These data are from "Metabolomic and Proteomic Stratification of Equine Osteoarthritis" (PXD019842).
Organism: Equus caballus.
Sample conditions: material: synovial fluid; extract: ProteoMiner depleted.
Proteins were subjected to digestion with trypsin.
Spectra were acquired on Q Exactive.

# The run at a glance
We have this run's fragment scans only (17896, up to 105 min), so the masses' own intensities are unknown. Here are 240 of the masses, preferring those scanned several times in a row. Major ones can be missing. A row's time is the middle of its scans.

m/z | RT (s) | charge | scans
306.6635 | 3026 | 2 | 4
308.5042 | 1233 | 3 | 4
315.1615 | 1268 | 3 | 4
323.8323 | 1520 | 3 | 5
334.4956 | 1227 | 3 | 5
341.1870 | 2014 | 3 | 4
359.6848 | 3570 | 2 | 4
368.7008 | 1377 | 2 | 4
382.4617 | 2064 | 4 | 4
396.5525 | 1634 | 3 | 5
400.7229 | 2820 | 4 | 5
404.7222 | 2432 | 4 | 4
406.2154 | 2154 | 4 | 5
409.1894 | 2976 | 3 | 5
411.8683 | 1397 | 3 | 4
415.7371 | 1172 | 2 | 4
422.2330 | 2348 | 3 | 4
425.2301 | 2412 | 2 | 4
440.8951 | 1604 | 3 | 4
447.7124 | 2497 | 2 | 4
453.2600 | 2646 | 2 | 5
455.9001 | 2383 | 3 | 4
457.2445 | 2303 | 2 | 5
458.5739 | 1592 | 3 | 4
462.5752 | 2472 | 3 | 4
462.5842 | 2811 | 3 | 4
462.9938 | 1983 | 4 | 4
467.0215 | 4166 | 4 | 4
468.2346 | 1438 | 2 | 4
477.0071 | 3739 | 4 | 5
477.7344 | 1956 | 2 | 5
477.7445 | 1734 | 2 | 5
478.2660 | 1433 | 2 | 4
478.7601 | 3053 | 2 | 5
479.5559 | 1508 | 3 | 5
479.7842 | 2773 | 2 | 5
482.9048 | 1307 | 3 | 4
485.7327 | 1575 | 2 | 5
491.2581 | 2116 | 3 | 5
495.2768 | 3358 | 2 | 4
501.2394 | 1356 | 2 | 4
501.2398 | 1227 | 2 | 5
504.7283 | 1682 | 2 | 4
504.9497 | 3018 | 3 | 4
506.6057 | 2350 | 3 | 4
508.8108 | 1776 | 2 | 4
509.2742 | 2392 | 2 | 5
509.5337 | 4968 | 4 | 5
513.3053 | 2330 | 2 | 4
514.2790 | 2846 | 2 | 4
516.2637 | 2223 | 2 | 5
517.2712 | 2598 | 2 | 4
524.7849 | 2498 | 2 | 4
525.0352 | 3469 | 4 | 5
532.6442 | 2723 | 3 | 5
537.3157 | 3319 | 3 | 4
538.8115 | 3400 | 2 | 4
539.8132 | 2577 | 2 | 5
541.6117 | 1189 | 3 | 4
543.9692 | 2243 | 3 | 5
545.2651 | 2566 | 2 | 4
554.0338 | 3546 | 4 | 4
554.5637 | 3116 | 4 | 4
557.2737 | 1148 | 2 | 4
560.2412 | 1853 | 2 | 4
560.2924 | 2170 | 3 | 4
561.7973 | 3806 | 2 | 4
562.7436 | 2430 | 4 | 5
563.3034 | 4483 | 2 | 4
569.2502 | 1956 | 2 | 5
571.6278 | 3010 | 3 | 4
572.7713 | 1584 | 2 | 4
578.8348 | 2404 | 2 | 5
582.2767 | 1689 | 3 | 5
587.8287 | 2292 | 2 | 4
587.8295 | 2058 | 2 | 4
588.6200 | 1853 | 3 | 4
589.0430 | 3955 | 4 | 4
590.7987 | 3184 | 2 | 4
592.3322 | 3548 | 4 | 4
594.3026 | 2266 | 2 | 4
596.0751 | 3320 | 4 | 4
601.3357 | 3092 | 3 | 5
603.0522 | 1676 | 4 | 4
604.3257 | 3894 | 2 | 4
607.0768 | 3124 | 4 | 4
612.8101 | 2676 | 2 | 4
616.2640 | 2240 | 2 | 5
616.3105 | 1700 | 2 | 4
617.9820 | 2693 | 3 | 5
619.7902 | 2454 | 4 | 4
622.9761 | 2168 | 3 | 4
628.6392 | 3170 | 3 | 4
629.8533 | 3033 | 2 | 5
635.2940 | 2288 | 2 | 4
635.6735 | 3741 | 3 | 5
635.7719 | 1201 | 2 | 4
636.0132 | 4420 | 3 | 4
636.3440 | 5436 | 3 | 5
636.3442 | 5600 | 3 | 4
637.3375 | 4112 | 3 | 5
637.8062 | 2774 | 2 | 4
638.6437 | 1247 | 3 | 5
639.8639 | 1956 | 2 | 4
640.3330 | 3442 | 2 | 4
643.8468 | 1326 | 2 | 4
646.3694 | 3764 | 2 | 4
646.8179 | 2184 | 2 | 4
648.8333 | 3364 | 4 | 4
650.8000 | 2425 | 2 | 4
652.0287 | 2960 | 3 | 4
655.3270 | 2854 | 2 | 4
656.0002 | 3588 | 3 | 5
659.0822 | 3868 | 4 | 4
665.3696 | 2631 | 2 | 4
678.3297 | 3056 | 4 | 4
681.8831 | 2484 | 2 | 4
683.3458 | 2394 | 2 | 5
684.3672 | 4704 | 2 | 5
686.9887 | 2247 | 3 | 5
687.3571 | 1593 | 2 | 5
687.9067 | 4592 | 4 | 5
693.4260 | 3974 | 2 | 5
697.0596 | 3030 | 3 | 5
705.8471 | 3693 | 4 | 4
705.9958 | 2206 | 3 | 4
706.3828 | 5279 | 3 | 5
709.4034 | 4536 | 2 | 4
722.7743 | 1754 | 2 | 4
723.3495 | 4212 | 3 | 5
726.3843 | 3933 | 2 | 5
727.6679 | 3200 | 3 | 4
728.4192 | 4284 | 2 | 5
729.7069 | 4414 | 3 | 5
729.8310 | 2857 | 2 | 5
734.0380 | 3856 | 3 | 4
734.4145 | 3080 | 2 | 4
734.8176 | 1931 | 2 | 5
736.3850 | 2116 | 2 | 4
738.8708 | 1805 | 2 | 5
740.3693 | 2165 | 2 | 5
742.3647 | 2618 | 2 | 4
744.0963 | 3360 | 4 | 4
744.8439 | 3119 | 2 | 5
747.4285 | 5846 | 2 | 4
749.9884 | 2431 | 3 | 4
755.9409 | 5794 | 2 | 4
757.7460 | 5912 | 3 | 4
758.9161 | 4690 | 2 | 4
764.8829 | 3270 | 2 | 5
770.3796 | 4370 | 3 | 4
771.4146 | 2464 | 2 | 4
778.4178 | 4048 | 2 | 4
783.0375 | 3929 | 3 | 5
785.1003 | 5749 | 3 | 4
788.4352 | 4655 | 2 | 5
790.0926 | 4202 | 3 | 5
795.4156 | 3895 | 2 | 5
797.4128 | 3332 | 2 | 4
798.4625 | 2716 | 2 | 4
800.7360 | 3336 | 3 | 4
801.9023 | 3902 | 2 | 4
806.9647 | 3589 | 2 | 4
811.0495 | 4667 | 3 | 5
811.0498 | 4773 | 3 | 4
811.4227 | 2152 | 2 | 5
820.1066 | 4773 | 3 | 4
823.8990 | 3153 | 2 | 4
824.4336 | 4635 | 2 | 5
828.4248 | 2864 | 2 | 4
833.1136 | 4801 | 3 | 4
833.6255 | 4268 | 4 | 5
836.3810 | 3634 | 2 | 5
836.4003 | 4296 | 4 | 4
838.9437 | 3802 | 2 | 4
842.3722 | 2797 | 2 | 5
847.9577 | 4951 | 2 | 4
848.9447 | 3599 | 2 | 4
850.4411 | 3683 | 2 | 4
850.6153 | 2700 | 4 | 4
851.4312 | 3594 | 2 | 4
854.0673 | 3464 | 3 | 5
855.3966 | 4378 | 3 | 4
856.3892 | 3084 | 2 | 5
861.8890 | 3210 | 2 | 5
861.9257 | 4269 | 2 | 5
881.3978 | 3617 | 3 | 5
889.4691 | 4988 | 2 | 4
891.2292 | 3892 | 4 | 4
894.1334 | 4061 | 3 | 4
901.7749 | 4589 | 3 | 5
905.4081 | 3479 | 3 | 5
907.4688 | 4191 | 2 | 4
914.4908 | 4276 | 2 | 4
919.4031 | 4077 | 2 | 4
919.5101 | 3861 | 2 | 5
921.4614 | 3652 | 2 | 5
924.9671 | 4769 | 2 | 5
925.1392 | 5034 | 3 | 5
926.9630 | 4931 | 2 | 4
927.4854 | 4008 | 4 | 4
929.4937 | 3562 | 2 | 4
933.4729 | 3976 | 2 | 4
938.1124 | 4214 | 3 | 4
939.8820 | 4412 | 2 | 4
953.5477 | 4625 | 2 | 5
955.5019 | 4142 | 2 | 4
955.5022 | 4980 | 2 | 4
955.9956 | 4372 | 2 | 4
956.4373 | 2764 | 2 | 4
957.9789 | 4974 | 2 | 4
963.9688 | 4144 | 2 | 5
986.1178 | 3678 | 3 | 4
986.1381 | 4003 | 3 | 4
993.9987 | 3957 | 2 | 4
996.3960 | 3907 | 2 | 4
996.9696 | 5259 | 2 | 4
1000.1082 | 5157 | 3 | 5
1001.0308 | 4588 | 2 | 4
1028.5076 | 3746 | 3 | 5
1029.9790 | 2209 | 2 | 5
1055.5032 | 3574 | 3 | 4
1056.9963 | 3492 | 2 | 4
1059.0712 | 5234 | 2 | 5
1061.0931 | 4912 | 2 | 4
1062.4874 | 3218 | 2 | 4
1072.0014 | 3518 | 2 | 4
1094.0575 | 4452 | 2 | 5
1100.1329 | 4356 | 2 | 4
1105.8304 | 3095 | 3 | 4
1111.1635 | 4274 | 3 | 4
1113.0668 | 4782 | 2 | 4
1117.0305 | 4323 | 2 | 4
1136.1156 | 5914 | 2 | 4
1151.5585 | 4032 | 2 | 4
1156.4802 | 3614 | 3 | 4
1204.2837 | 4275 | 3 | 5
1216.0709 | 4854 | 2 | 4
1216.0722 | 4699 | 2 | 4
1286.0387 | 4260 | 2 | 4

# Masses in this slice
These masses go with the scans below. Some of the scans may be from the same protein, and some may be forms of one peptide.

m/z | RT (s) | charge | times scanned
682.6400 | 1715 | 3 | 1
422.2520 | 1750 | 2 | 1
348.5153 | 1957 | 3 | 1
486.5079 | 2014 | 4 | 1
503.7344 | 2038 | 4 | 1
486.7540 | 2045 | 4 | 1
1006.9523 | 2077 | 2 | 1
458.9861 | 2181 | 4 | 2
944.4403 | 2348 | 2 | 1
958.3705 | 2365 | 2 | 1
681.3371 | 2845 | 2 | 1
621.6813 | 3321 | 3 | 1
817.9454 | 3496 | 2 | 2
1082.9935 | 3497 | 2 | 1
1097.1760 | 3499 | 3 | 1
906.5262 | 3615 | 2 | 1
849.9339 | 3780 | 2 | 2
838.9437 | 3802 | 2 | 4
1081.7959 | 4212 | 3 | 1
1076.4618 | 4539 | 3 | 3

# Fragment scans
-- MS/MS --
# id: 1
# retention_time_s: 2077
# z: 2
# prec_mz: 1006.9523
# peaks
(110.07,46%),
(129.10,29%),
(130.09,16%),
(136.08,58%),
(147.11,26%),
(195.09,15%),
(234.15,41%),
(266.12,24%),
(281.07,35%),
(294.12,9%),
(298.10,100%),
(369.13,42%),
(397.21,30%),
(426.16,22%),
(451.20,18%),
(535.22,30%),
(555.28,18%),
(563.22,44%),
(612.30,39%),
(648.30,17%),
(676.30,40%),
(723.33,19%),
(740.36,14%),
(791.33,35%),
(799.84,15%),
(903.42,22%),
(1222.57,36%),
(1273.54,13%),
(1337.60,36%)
Suggested sequence: C[Carbamidomethyl]HAGHLN[Deamidated]GVYYQGGTYSK, 99%
Protein: Fibrinogen gamma chain (FGG, F6W2Y1)
Assigned peaks:
110.07,imm(H)
129.10,y(1)-H2O+
130.09,y(1)-NH3+
136.08,imm(Y)
147.11,y(1)+
195.09,int. GH
234.15,y(2)+
266.12,int. HAG
298.10,b(2)+
369.13,b(3)+
397.21,y(3)+
426.16,b(4)+
535.22,a(5)+
555.28,y(5)+
563.22,b(5)+
612.30,y(6)+
648.30,a(6)+
676.30,b(6)+
723.33,y(7)-NH3+
740.36,y(7)+
791.33,b(7)+
799.84,b(15)-H2O++
903.42,y(8)+
1222.57,y(11)+
1273.54,b(11)+
1337.60,y(12)+

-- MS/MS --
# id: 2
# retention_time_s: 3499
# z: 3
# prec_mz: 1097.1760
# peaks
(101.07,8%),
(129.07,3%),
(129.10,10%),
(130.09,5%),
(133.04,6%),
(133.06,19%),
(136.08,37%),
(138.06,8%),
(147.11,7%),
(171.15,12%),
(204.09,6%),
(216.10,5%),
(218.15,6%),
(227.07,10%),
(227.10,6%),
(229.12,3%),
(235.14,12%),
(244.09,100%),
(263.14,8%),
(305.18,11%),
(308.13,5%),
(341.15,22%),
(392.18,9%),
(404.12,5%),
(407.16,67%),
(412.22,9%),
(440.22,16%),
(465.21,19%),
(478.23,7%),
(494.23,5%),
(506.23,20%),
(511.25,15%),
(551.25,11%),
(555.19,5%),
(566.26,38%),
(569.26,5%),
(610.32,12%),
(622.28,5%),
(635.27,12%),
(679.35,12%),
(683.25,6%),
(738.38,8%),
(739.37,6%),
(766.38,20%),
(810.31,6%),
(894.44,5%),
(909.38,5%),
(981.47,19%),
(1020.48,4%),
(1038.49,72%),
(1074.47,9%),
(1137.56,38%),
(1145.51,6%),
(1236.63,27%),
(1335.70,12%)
Suggested sequence: DQYVEPENVAVQC[Carbamidomethyl]DSGYVVVGSQSITC[Carbamidomethyl]SAK, 99%
Protein: Sushi domain-containing protein (LOC106783161, F6YWC0)
Assigned peaks:
101.07,imm(Q)
129.10,y(1)-H2O+
130.09,y(1)-NH3+
133.04,imm(C(cam))
136.08,imm(Y)
147.11,y(1)+
216.10,a(2)+
218.15,y(2)+
227.07,b(2)-NH3+
227.10,int. EP
229.12,int. VE
235.14,int. YV-CO
244.09,b(2)+
263.14,int. YV
305.18,y(3)+
308.13,int. SGY
341.15,int. PEN
392.18,int. YVE
404.12,int. QC[Carbamidomethyl]D
407.16,b(3)+
440.22,int. PENV
465.21,y(4)+
478.23,a(4)+
506.23,b(4)+
511.25,int. PENVA
566.26,y(5)+
610.32,int. PENVAV
635.27,b(5)+
679.35,y(6)+
766.38,y(7)+
894.44,y(8)+
981.47,y(9)+
1020.48,y(10)-H2O+
1038.49,y(10)+
1074.47,b(9)+
1137.56,y(11)+
1145.51,b(10)+
1236.63,y(12)+
1335.70,y(13)+

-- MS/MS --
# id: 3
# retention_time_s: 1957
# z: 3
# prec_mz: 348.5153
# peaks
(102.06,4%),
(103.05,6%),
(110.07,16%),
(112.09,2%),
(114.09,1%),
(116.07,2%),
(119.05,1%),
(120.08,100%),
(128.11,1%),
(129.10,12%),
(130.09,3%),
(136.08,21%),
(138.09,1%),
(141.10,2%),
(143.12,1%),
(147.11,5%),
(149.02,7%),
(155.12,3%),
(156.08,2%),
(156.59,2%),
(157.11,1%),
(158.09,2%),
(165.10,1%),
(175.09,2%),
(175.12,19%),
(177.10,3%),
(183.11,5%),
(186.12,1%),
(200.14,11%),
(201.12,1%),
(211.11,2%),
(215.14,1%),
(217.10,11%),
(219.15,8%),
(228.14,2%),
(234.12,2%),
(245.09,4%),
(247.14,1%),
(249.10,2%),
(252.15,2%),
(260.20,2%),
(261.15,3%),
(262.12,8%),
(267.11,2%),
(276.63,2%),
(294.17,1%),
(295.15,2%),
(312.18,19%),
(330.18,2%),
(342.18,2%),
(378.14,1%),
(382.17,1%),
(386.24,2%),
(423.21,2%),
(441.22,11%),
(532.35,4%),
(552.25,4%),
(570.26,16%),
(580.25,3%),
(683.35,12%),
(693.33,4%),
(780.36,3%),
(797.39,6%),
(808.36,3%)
Suggested sequence: VFNLEEHR, 99%
Protein: Histidine-rich glycoprotein (hrg, A0A915VF08)
Assigned peaks:
102.06,imm(E)
110.07,imm(H)
112.09,imm(R-NH3)
120.08,imm(F)
156.59,y(2)++
157.11,y(1)-H2O+
158.09,y(1)-NH3+
175.12,y(1)+
200.14,int. NL-CO
219.15,a(2)+
228.14,int. NL
234.12,int. FN-CO
247.14,b(2)+
249.10,int. EH-H2O
262.12,int. FN
267.11,int. EH
276.63,y(4)-H2O++
294.17,y(2)-H2O+
295.15,y(2)-NH3+
312.18,y(2)+
342.18,y(5)++
423.21,y(3)-H2O+
441.22,y(3)+
552.25,y(4)-H2O+
570.26,y(4)+
683.35,y(5)+
780.36,y(6)-NH3+
797.39,y(6)+

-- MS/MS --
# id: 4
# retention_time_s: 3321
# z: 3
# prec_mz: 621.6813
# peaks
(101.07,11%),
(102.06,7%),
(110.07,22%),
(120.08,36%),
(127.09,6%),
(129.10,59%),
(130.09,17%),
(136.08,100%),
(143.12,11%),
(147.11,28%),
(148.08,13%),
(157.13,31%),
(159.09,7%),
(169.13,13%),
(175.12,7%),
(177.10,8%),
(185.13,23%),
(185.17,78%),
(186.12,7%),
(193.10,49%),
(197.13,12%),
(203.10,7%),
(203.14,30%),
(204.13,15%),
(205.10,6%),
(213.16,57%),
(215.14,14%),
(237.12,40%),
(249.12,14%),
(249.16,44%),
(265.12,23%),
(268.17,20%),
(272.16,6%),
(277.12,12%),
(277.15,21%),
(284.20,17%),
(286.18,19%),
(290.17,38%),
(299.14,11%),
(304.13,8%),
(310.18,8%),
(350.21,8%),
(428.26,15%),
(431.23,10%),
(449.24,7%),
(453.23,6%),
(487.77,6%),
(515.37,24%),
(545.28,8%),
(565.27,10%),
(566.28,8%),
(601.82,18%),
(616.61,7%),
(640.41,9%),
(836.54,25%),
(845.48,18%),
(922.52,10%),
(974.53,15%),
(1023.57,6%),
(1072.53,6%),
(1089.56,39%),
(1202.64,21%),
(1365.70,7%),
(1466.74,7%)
Suggested sequence: VLAITYLN[Deamidated]ESQDLRVK, 99%
Protein: Histidine-rich glycoprotein (hrg, A0A915VF08)
Assigned peaks:
101.07,imm(Q)
102.06,imm(E)
129.10,y(1)-H2O+
130.09,y(1)-NH3+
136.08,imm(Y)
147.11,y(1)+
185.17,a(2)+
213.16,b(2)+
268.17,int. AIT-H2O
284.20,b(3)+
286.18,int. AIT
449.24,int. AITY
487.77,y(8)++
515.37,y(4)+
545.28,y(9)++
601.82,y(10)++
845.48,y(7)+
974.53,y(8)+
1072.53,y(9)-NH3+
1089.56,y(9)+
1202.64,y(10)+
1365.70,y(11)+
1466.74,y(12)+

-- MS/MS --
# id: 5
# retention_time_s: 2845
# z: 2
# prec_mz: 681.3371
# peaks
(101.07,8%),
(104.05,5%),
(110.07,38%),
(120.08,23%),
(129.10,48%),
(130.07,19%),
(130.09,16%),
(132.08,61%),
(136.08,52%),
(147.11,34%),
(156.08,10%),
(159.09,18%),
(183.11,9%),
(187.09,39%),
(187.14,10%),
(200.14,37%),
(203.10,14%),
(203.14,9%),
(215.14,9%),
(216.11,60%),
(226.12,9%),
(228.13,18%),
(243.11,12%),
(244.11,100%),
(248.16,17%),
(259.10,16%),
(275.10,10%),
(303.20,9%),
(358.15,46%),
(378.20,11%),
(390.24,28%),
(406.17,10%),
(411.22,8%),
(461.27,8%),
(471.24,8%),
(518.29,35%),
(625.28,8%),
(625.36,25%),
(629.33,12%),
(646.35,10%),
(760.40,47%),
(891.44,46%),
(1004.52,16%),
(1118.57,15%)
Suggested sequence: GWNLMNQGASGVK, 99%
Protein: Vitamin K-dependent protein S (PROS1, A0A3Q2HAN3)
Assigned peaks:
101.07,imm(Q)
104.05,imm(M)
129.10,y(1)-H2O+
130.09,y(1)-NH3+
147.11,y(1)+
159.09,imm(W)
200.14,int. NL-CO
216.11,a(2)+
228.13,int. NL
243.11,int. NQ
244.11,b(2)+
303.20,y(3)+
358.15,b(3)+
390.24,y(4)+
461.27,y(5)+
471.24,b(4)+
518.29,y(6)+
629.33,y(7)-NH3+
646.35,y(7)+
760.40,y(8)+
891.44,y(9)+
1004.52,y(10)+
1118.57,y(11)+

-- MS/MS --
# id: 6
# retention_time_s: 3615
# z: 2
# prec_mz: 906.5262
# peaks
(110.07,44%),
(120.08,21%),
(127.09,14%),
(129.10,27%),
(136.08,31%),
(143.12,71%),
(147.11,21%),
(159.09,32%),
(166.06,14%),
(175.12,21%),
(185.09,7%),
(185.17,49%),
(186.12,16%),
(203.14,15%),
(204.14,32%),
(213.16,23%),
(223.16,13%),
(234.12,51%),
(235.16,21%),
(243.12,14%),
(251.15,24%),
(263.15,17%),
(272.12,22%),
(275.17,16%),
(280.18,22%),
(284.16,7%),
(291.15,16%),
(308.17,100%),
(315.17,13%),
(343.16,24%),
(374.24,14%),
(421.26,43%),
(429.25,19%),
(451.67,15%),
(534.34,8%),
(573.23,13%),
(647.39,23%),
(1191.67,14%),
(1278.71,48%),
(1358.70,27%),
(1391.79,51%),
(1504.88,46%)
Suggested sequence: IH[Carbamidomethyl]LISTQTTIPYVLR, 35%; or [Carbamidomethyl]-IHLISTQTTIPYVLR, 5%
Protein: Fibrinogen gamma chain (FGG, F6W2Y1), if the peptide is right
Assigned peaks (first sequence):
110.07,imm(H)
136.08,imm(Y)
175.12,y(1)+
185.17,int. VL-CO
213.16,int. VL
280.18,a(2)+
308.17,b(2)+
421.26,b(3)+
534.34,b(4)+
647.39,y(5)+
1191.67,y(10)+
1278.71,y(11)+
1391.79,y(12)+
1504.88,y(13)+

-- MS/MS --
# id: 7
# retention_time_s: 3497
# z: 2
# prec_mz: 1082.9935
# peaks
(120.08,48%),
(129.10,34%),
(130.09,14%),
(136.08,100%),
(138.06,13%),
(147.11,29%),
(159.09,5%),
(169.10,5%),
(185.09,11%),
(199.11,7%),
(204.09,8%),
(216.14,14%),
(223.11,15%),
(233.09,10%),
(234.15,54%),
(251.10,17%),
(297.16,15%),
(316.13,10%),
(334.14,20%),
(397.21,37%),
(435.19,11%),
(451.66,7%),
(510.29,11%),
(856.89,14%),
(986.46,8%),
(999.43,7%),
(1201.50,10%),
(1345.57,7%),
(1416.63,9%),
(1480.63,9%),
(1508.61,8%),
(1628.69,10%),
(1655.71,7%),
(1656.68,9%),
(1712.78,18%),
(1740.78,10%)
Suggested sequence: YSTTPAQLDSDGSYFLYSK and a sodium ion in place of a proton (+21.982 Da), position not fixed by the fragments, 90%
Protein: Immunoglobulin heavy constant mu (IGHM, A0A5F5PLA4)
Assigned peaks:
120.08,imm(F)
129.10,y(1)-H2O+
130.09,y(1)-NH3+
136.08,imm(Y)
147.11,y(1)+
169.10,int. PA
199.11,int. TP
216.14,y(2)-H2O+
223.11,a(2)+
233.09,b(2)-H2O+
234.15,y(2)+
251.10,b(2)+
297.16,int. PAQ
334.14,b(3)-H2O+
397.21,y(3)+
435.19,b(4)-H2O+
510.29,y(4)+
856.89,y(15)++
999.43,b(9)+
1201.50,b(11)+
1345.57,b(13)+
1416.63,y(12)+
1480.63,a(14)+
1508.61,b(14)+
1655.71,b(15)+
1712.78,y(15)+

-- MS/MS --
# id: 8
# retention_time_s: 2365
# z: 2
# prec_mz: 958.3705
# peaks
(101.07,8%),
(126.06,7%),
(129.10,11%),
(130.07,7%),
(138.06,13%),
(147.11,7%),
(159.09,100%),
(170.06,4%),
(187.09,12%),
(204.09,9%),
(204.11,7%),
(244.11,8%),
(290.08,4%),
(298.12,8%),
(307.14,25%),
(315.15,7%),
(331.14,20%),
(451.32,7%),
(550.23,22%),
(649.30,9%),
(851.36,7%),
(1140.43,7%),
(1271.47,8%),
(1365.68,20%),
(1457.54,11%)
Suggested sequence: SGWQGEMC[Carbamidomethyl]ESDVNEC[Carbamidomethyl]K, 99%
Protein: Vitamin K-dependent protein S (PROS1, A0A3Q2HAN3)
Assigned peaks:
101.07,imm(Q)
129.10,y(1)-H2O+
147.11,y(1)+
159.09,imm(W)
244.11,int. GW
290.08,int. C[Carbamidomethyl]E
307.14,y(2)+
315.15,int. WQ
331.14,b(3)+
550.23,y(4)+
649.30,y(5)+
851.36,y(7)+
1140.43,y(9)+
1271.47,y(10)+
1457.54,y(12)+

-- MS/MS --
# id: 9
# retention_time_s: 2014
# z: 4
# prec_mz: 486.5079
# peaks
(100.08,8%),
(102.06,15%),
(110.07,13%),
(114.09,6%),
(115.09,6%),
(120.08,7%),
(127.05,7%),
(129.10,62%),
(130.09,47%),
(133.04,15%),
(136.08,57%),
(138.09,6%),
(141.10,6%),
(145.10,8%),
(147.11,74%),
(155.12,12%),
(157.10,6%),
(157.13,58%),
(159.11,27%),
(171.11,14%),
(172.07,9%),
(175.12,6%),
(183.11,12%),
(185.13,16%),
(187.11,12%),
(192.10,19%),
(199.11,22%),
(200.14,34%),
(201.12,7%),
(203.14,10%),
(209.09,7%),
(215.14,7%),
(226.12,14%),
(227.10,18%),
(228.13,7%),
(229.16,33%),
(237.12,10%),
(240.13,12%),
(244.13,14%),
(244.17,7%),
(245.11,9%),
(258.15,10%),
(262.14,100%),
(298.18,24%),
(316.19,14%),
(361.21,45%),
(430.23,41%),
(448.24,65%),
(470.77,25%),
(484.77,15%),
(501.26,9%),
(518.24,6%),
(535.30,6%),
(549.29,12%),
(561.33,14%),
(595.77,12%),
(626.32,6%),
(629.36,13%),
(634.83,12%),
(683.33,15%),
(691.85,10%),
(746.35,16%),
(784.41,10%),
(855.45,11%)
Suggested sequence: ALC[Carbamidomethyl]RKPEIENGNLSVDK, 99%
Protein: Sushi domain-containing protein (LOC106783161, F6YWC0)
Assigned peaks:
102.06,imm(E)
129.10,y(1)-H2O+
130.09,y(1)-NH3+
133.04,imm(C(cam))
147.11,y(1)+
157.13,a(2)+
159.11,int. SV-CO
172.07,int. NG
183.11,int. LS-H2O
185.13,b(2)+
187.11,int. SV
199.11,int. PE-CO
200.14,int. NL-CO
201.12,int. LS
209.09,int. PE-H2O
227.10,int. PE
228.13,int. NL
244.13,y(2)-H2O+
245.11,y(2)-NH3+
262.14,y(2)+
361.21,y(3)+
430.23,y(4)-H2O+
448.24,y(4)+
484.77,b(8)++
501.26,b(4)+
549.29,b(9)++
561.33,y(5)+
626.32,b(11)-NH3++
629.36,b(5)+
634.83,b(11)++
683.33,b(12)-NH3++
691.85,b(12)++
855.45,b(7)+

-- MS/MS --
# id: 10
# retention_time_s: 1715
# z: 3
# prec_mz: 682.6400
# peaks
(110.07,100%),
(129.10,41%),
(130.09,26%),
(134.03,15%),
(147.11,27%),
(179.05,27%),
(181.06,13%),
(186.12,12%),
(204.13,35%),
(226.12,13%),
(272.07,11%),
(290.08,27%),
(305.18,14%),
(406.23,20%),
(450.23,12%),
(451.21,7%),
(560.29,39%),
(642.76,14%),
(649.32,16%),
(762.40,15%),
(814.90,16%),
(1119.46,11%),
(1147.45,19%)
Suggested sequence: C[Carbamidomethyl]Q[Deamidated]EPC[Carbamidomethyl]RDTVHIQDTTGK, 90%
Protein: Fibrinogen gamma chain (FGG, F6W2Y1)
Assigned peaks:
110.07,imm(H)
129.10,y(1)-H2O+
130.09,y(1)-NH3+
147.11,y(1)+
186.12,y(2)-H2O+
204.13,y(2)+
272.07,b(2)-H2O+
290.08,b(2)+
305.18,y(3)+
406.23,y(4)+
450.23,y(8)++
642.76,b(10)++
649.32,y(6)+
762.40,y(7)+
1119.46,a(9)+
1147.45,b(9)+

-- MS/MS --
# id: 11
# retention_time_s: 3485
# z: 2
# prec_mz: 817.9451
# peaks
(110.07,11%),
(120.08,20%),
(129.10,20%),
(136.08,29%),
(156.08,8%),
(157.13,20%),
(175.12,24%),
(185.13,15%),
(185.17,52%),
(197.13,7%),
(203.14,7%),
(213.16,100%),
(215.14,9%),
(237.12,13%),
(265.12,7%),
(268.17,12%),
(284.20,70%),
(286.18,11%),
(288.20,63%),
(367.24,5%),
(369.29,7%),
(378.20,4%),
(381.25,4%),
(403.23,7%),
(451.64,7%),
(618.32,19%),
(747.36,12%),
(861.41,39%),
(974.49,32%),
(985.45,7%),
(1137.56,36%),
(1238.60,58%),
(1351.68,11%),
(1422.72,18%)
Against scan 4, the neutral mass is about 228.15 Da lighter. The peaks in common include scan 4's b(2)+ and b(3)+. Shifted by that mass: scan 4's y(9)+ to 861.41 (y(7)+ here), y(10)+ to 974.49 (y(8)+ here), y(11)+ to 1137.56 (y(9)+ here), y(12)+ to 1238.60 (y(10)+ here).
Suggested sequence: VLAITYLNESQDLR, 99%
Protein: Histidine-rich glycoprotein (hrg, A0A915VF08)
Assigned peaks:
136.08,imm(Y)
157.13,int. LA-CO
175.12,y(1)+
185.13,int. LA
185.17,a(2)+
197.13,int. IT-H2O
213.16,b(2)+
215.14,int. IT
237.12,int. TY-CO
265.12,int. TY
268.17,int. AIT-H2O
284.20,b(3)+
286.18,int. AIT
288.20,y(2)+
378.20,int. ITY
403.23,y(3)+
618.32,y(5)+
747.36,y(6)+
861.41,y(7)+
974.49,y(8)+
1137.56,y(9)+
1238.60,y(10)+
1351.68,y(11)+
1422.72,y(12)+

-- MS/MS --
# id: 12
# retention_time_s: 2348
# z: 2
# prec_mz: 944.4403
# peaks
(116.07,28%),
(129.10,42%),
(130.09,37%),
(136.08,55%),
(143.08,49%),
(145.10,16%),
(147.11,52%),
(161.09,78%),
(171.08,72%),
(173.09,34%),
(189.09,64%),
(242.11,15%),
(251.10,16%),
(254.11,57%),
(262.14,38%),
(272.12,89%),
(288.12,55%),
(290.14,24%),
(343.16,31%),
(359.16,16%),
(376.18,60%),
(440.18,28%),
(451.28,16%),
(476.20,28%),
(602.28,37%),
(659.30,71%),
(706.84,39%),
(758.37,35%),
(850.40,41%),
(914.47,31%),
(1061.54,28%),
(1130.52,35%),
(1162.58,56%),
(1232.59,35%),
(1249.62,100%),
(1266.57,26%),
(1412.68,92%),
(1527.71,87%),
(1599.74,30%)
Suggested sequence: TSTADYSTFRVGPENDK, 99%
Protein: Fibrinogen gamma chain (FGG, F6W2Y1)
Assigned peaks:
129.10,y(1)-H2O+
130.09,y(1)-NH3+
136.08,imm(Y)
145.10,int. TA-CO
147.11,y(1)+
161.09,a(2)+
171.08,b(2)-H2O+
173.09,int. TA
189.09,b(2)+
251.10,int. YS
262.14,y(2)+
272.12,b(3)-H2O+
288.12,int. TAD
290.14,b(3)+
343.16,b(4)-H2O+
359.16,y(3)-NH3+
376.18,y(3)+
476.20,b(5)+
602.28,y(5)+
659.30,y(6)+
706.84,y(12)++
758.37,y(7)+
850.40,y(15)++
914.47,y(8)+
1061.54,y(9)+
1130.52,b(10)+
1162.58,y(10)+
1232.59,y(11)-NH3+
1249.62,y(11)+
1412.68,y(12)+
1527.71,y(13)+

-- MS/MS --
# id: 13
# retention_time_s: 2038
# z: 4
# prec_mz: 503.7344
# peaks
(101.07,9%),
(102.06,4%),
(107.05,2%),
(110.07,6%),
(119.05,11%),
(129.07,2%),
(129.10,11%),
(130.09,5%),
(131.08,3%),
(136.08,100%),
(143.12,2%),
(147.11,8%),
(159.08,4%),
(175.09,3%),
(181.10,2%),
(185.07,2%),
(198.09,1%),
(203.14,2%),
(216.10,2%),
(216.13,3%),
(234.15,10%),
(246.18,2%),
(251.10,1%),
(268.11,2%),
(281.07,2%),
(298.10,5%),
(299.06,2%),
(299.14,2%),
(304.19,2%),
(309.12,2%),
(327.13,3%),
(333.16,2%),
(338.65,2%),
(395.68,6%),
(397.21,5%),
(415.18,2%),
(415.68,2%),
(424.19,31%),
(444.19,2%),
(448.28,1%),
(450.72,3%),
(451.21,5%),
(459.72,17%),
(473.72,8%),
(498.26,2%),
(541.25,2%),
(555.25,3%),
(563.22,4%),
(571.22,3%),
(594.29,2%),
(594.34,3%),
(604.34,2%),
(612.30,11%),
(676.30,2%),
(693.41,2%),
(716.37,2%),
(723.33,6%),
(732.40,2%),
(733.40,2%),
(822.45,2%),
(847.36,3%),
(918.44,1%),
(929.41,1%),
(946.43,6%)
Against scan 1, the neutral mass is about 0.98 Da lighter. The peaks in common include that scan's b(2)+, b(5)+, b(6)+, y(1)+, y(2)+, y(3)+ and y(6)+.
Suggested sequence: C[Carbamidomethyl]HAGHLNGVYYQGGTYSK, 99%
Protein: Fibrinogen gamma chain (FGG, F6W2Y1)
Assigned peaks:
101.07,imm(Q)
110.07,imm(H)
129.07,int. AG
129.10,y(1)-H2O+
130.09,y(1)-NH3+
131.08,int. GT-CO
136.08,imm(Y)
147.11,y(1)+
159.08,int. GT
185.07,b(3)++
198.09,int. GGT-H2O
216.10,int. GGT
216.13,y(2)-H2O+
234.15,y(2)+
251.10,int. YS
298.10,b(2)+
338.65,b(6)++
395.68,b(7)++
397.21,y(3)+
415.18,b(8)-H2O++
415.68,b(8)-NH3++
424.19,b(8)++
473.72,b(9)++
498.26,y(4)+
555.25,b(10)++
563.22,b(5)+
594.29,y(6)-H2O+
612.30,y(6)+
676.30,b(6)+
723.33,y(7)-NH3+
847.36,b(8)+
918.44,a(9)+
929.41,b(9)-NH3+
946.43,b(9)+

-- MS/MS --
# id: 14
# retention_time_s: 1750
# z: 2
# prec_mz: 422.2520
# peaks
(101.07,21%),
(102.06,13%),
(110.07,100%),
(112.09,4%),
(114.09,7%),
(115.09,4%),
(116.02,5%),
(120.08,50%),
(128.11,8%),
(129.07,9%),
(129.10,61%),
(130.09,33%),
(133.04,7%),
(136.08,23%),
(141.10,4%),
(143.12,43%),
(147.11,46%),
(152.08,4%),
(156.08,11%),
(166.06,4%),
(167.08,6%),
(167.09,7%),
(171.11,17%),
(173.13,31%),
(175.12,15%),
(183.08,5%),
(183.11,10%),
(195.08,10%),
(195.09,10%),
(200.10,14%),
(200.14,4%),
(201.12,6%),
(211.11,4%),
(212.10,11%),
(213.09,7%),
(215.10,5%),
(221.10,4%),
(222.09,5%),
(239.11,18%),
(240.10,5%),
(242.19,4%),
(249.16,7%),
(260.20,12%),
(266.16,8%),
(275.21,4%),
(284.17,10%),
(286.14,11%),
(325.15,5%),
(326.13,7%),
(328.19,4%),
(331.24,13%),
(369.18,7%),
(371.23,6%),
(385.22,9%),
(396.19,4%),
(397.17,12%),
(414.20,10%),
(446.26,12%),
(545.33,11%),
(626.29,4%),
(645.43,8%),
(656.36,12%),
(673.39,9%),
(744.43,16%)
Suggested sequence: VAQVDALK, 99%
Protein: Cytokine like 1 (CYTL1, F6WCB7)
Assigned peaks:
101.07,imm(Q)
129.10,y(1)-H2O+
130.09,y(1)-NH3+
143.12,a(2)+
147.11,y(1)+
171.11,b(2)+
242.19,y(2)-H2O+
260.20,y(2)+
286.14,int. VDA
328.19,y(6)-H2O++
331.24,y(3)+
414.20,int. AQVD
446.26,y(4)+
545.33,y(5)+
656.36,y(6)-NH3+
673.39,y(6)+
744.43,y(7)+

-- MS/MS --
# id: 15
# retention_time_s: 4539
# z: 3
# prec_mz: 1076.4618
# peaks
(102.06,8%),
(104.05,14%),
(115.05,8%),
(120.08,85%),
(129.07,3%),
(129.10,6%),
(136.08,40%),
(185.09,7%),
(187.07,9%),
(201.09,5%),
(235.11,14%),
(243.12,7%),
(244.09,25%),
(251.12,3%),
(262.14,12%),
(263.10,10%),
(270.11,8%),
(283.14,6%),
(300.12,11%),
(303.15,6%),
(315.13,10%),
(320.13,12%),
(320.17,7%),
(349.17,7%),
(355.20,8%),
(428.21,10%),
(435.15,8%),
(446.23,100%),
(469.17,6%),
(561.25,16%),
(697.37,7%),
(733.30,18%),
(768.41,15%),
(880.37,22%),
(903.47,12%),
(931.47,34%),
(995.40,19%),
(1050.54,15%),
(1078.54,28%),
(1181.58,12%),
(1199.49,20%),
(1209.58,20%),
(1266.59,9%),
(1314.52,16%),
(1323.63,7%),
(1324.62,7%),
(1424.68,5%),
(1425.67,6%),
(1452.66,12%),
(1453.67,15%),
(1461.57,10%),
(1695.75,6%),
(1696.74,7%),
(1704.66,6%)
Suggested sequence: YRLTYAYFMGGEAGDAFDGFDFGDDPSDK, 99%
Protein: Fibrinogen gamma chain (FGG, F6W2Y1)
Assigned peaks:
102.06,imm(E)
104.05,imm(M)
115.05,int. GG
120.08,imm(F)
129.07,int. AG
129.10,y(1)-H2O+
136.08,imm(Y)
185.09,int. PS
187.07,int. GE
201.09,int. EA
235.11,int. YA
244.09,int. GGE
262.14,y(2)+
263.10,int. FD
300.12,int. DPS
303.15,b(2)-NH3+
315.13,int. GGEA
320.13,int. FDG
320.17,b(2)+
349.17,y(3)+
428.21,y(4)-H2O+
435.15,int. DGFD
446.23,y(4)+
561.25,y(5)+
697.37,b(5)+
733.30,y(7)+
768.41,b(6)+
880.37,y(8)+
903.47,a(7)+
931.47,b(7)+
995.40,y(9)+
1050.54,a(8)+
1078.54,b(8)+
1181.58,a(9)+
1199.49,y(11)+
1209.58,b(9)+
1266.59,b(10)+
1314.52,y(12)+
1323.63,b(11)+
1452.66,b(12)+
1453.67,b(12)+ iso1
1695.75,b(15)+
1696.74,b(15)+ iso1
1704.66,y(16)+

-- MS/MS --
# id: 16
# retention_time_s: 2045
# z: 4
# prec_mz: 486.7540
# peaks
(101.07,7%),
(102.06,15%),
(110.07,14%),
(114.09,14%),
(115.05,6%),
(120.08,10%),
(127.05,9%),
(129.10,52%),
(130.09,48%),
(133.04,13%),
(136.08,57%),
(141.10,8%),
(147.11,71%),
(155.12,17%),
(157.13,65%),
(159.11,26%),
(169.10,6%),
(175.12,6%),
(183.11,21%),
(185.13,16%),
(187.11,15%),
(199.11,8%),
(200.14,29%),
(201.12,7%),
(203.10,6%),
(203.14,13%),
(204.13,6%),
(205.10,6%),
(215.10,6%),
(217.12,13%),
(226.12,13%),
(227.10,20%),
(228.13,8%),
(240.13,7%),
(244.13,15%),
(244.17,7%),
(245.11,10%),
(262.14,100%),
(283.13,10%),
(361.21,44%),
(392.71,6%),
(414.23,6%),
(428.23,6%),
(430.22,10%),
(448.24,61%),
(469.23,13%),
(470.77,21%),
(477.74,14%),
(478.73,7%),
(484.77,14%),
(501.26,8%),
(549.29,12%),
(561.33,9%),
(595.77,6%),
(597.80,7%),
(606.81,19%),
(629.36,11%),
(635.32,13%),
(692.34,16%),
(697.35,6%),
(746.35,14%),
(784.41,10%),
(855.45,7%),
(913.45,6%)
Compared with scan 9, this peptide measures about 0.98 Da heavier. Recurring here: scan 9's b(7)+, b(8)++, b(9)++, y(1)+, y(2)+, y(3)+, y(4)+ and y(5)+. Shifted by that mass, divided by the ion's charge: scan 9's b(11)++ to 635.32, b(12)++ to 692.34.
Suggested sequence: ALC[Carbamidomethyl]RKPEIEN[Deamidated]GNLSVDK, 98%
Protein: Sushi domain-containing protein (LOC106783161, F6YWC0)
Assigned peaks:
102.06,imm(E)
129.10,y(1)-H2O+
130.09,y(1)-NH3+
133.04,imm(C(cam))
147.11,y(1)+
157.13,a(2)+
159.11,int. SV-CO
169.10,int. SV-H2O
183.11,int. LS-H2O
185.13,b(2)+
187.11,int. SV
199.11,int. PE-CO
200.14,int. NL-CO
201.12,int. LS
215.10,int. VD
227.10,int. PE
228.13,int. NL
244.13,y(2)-H2O+
245.11,y(2)-NH3+
262.14,y(2)+
361.21,y(3)+
414.23,int. NLSV
428.23,b(7)++
430.22,int. LC[Carbamidomethyl]R
448.24,y(4)+
469.23,int. PEIE
484.77,b(8)++
501.26,b(4)+
549.29,b(9)++
561.33,y(5)+
597.80,b(10)-H2O++
606.81,b(10)++
629.36,b(5)+
635.32,b(11)++
692.34,b(12)++
855.45,b(7)+

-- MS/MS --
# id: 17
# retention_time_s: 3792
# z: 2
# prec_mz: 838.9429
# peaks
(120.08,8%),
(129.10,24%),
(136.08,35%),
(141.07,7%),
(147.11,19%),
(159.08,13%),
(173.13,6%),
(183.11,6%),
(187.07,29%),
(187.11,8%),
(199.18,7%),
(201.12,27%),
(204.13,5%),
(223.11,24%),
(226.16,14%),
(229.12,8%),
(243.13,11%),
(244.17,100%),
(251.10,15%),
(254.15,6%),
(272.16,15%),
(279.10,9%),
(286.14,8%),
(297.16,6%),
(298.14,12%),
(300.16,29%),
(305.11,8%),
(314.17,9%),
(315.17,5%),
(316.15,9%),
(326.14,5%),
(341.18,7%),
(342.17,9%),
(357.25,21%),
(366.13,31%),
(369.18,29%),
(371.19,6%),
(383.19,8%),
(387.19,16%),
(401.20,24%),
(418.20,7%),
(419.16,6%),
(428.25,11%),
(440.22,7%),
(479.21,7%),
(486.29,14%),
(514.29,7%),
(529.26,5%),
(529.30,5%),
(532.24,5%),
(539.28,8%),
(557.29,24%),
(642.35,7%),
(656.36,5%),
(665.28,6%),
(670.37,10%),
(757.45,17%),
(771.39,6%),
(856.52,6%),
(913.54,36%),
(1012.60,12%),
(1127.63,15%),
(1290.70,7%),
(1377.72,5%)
Suggested sequence: ADLSYDVGVSALEIPK, 99%
Protein: Histidine-rich glycoprotein (hrg, A0A915VF08)
Assigned peaks:
129.10,y(1)-H2O+
136.08,imm(Y)
147.11,y(1)+
159.08,a(2)+
173.13,int. LS-CO
183.11,int. LS-H2O
187.07,b(2)+
187.11,int. VS
201.12,int. LS
223.11,int. SY-CO
226.16,y(2)-H2O+
229.12,int. DL
243.13,int. LE
244.17,y(2)+
251.10,int. SY
272.16,a(3)+
279.10,int. YD
298.14,int. DLS-H2O
300.16,b(3)+
314.17,int. ALE
315.17,int. GVSA
316.15,int. DLS
357.25,y(3)+
366.13,int. SYD
369.18,b(4)-H2O+
371.19,int. DVGV
387.19,b(4)+
401.20,int. SALE
479.21,int. DLSY
486.29,y(4)+
532.24,b(5)-H2O+
665.28,b(6)+
757.45,y(7)+
856.52,y(8)+
913.54,y(9)+
1012.60,y(10)+
1127.63,y(11)+
1290.70,y(12)+
1377.72,y(13)+

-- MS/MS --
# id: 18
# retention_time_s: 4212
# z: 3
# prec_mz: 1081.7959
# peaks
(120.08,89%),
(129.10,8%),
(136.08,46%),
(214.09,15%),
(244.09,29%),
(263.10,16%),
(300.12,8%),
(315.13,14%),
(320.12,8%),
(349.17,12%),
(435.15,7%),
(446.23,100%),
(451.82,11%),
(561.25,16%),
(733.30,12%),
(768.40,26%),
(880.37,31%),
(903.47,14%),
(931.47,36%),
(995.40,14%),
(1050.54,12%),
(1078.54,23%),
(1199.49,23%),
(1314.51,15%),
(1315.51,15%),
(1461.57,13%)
Against scan 15, this peptide measures about 16.00 Da heavier. The peaks in common include that scan's y(3)+, y(4)+, y(5)+, y(7)+, y(8)+, y(9)+, y(11)+ and y(12)+.
Suggested sequence: YRLTYAYFM[Oxidation]GGEAGDAFDGFDFGDDPSDK, 90%
Protein: Fibrinogen gamma chain (FGG, F6W2Y1)
Assigned peaks:
120.08,imm(F)
129.10,y(1)-H2O+
136.08,imm(Y)
244.09,int. GGE
263.10,int. FD
300.12,int. DPS
315.13,int. GGEA
320.12,int. FDG
349.17,y(3)+
435.15,int. DGFD
446.23,y(4)+
561.25,y(5)+
733.30,y(7)+
768.40,b(6)+
880.37,y(8)+
903.47,a(7)+
931.47,b(7)+
995.40,y(9)+
1050.54,a(8)+
1078.54,b(8)+
1199.49,y(11)+
1314.51,y(12)+
1315.51,y(12)+ iso1
1461.57,y(13)+

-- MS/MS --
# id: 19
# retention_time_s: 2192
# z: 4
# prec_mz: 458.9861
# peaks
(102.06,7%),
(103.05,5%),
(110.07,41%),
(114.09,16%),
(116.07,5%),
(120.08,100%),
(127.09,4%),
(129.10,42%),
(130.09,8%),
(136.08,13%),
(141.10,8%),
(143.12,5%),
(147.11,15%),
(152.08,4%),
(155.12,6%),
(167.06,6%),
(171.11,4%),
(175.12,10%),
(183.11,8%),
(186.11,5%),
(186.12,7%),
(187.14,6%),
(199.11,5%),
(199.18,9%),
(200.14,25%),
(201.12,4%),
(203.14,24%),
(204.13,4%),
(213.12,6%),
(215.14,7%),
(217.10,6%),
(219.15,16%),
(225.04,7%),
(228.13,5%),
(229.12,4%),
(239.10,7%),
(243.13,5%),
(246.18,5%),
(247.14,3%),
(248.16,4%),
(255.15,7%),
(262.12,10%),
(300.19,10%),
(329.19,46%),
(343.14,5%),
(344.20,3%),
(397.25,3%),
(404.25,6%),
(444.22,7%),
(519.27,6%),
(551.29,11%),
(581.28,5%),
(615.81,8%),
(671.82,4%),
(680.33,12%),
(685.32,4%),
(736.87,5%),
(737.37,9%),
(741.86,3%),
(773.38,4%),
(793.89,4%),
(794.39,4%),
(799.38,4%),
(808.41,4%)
Compared with scan 3, the neutral mass is about 789.39 Da heavier. The peaks in common include scan 3's b(2)+ and y(1)+. Shifted by that mass, divided by the ion's charge: scan 3's y(2)++ to 551.29 (y(9)++ here), y(5)++ to 736.87 (y(12)++ here).
Suggested sequence: VFNLEEHRNIHDGPR, 99%
Protein: Histidine-rich glycoprotein (hrg, A0A915VF08)
Assigned peaks:
102.06,imm(E)
110.07,imm(H)
120.08,imm(F)
175.12,y(1)+
200.14,int. NL-CO
215.14,int. LE-CO
219.15,a(2)+
228.13,int. NL
243.13,int. LE
247.14,b(2)+
255.15,y(2)-NH3+
262.12,int. FN
329.19,y(3)+
444.22,y(4)+
551.29,y(9)++
581.28,y(5)+
615.81,y(10)++
680.33,y(11)++
736.87,y(12)++
737.37,y(12)++ iso1
793.89,y(13)++
794.39,y(13)++ iso1
808.41,y(7)+

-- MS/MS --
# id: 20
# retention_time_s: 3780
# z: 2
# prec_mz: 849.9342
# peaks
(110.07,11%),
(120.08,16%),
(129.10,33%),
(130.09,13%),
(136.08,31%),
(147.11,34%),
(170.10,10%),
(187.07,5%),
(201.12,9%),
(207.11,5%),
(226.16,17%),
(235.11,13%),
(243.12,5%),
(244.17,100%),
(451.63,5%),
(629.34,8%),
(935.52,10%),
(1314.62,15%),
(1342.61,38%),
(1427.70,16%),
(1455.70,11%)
Suggested sequence: ADLSYDVGVSALEIPK with a sodium ion in place of a proton (+21.982 Da); the site is not settled, 40%
Protein: Histidine-rich glycoprotein (hrg, A0A915VF08), if the peptide is right
Assigned peaks:
129.10,y(1)-H2O+
130.09,y(1)-NH3+
136.08,imm(Y)
147.11,y(1)+
187.07,b(2)+
201.12,int. LS
226.16,y(2)-H2O+
244.17,y(2)+
935.52,y(9)+
1314.62,a(13)+
1342.61,b(13)+
1427.70,a(14)+
1455.70,b(14)+

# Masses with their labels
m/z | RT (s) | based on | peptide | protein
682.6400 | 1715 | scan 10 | C[Carbamidomethyl]Q[Deamidated]EPC[Carbamidomethyl]RDTVHIQDTTGK | FGG
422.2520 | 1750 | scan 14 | VAQVDALK | CYTL1
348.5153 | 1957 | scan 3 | VFNLEEHR | hrg
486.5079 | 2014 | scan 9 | ALC[Carbamidomethyl]RKPEIENGNLSVDK | Sushi domain-containing protein (F6YWC0)
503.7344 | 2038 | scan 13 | C[Carbamidomethyl]HAGHLNGVYYQGGTYSK | FGG
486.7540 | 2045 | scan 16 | ALC[Carbamidomethyl]RKPEIEN[Deamidated]GNLSVDK | Sushi domain-containing protein (F6YWC0)
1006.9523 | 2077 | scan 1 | C[Carbamidomethyl]HAGHLN[Deamidated]GVYYQGGTYSK | FGG
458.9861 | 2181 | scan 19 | VFNLEEHRNIHDGPR | hrg
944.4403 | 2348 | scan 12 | TSTADYSTFRVGPENDK | FGG
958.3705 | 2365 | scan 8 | SGWQGEMC[Carbamidomethyl]ESDVNEC[Carbamidomethyl]K | PROS1
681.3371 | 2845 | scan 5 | GWNLMNQGASGVK | PROS1
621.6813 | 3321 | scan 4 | VLAITYLN[Deamidated]ESQDLRVK | hrg
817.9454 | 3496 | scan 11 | VLAITYLNESQDLR | hrg
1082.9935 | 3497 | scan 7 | YSTTPAQLDSDGSYFLYSK, carrying a sodium ion in place of a proton (+21.982 Da) at an undetermined site | IGHM
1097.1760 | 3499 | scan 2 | DQYVEPENVAVQC[Carbamidomethyl]DSGYVVVGSQSITC[Carbamidomethyl]SAK | Sushi domain-containing protein (F6YWC0)
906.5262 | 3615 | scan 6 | IH[Carbamidomethyl]LISTQTTIPYVLR (only a guess) | FGG, if the peptide is right
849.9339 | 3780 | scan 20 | ADLSYDVGVSALEIPK with a sodium ion in place of a proton (+21.982 Da) (unlocalised) (only a guess) | hrg, if the peptide is right
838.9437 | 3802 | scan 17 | ADLSYDVGVSALEIPK | hrg
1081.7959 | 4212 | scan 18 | YRLTYAYFM[Oxidation]GGEAGDAFDGFDFGDDPSDK | FGG
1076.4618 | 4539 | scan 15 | YRLTYAYFMGGEAGDAFDGFDFGDDPSDK | FGG

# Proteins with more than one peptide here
- Scans 1, 10, 12, 13, 15 and 18: 4 peptides of Fibrinogen gamma chain (FGG, F6W2Y1). These scans cover residues 161-177, 290-335 and 372-389 of its 444 residues. Scan 6 may belong here too.
- Scans 2, 9 and 16: 2 peptides of Sushi domain-containing protein (LOC106783161, F6YWC0). These scans cover residues 90-136 of its 193 residues.
- Scans 3, 4, 11, 17 and 19: 5 peptides of Histidine-rich glycoprotein (hrg, A0A915VF08). These scans cover residues 110-125, 223-238 and 246-260 of its 509 residues. Scan 20 may belong here too.
- Scans 5 and 8: 2 peptides of Vitamin K-dependent protein S (PROS1, A0A3Q2HAN3). These scans cover residues 384-399 and 689-701 of its 912 residues.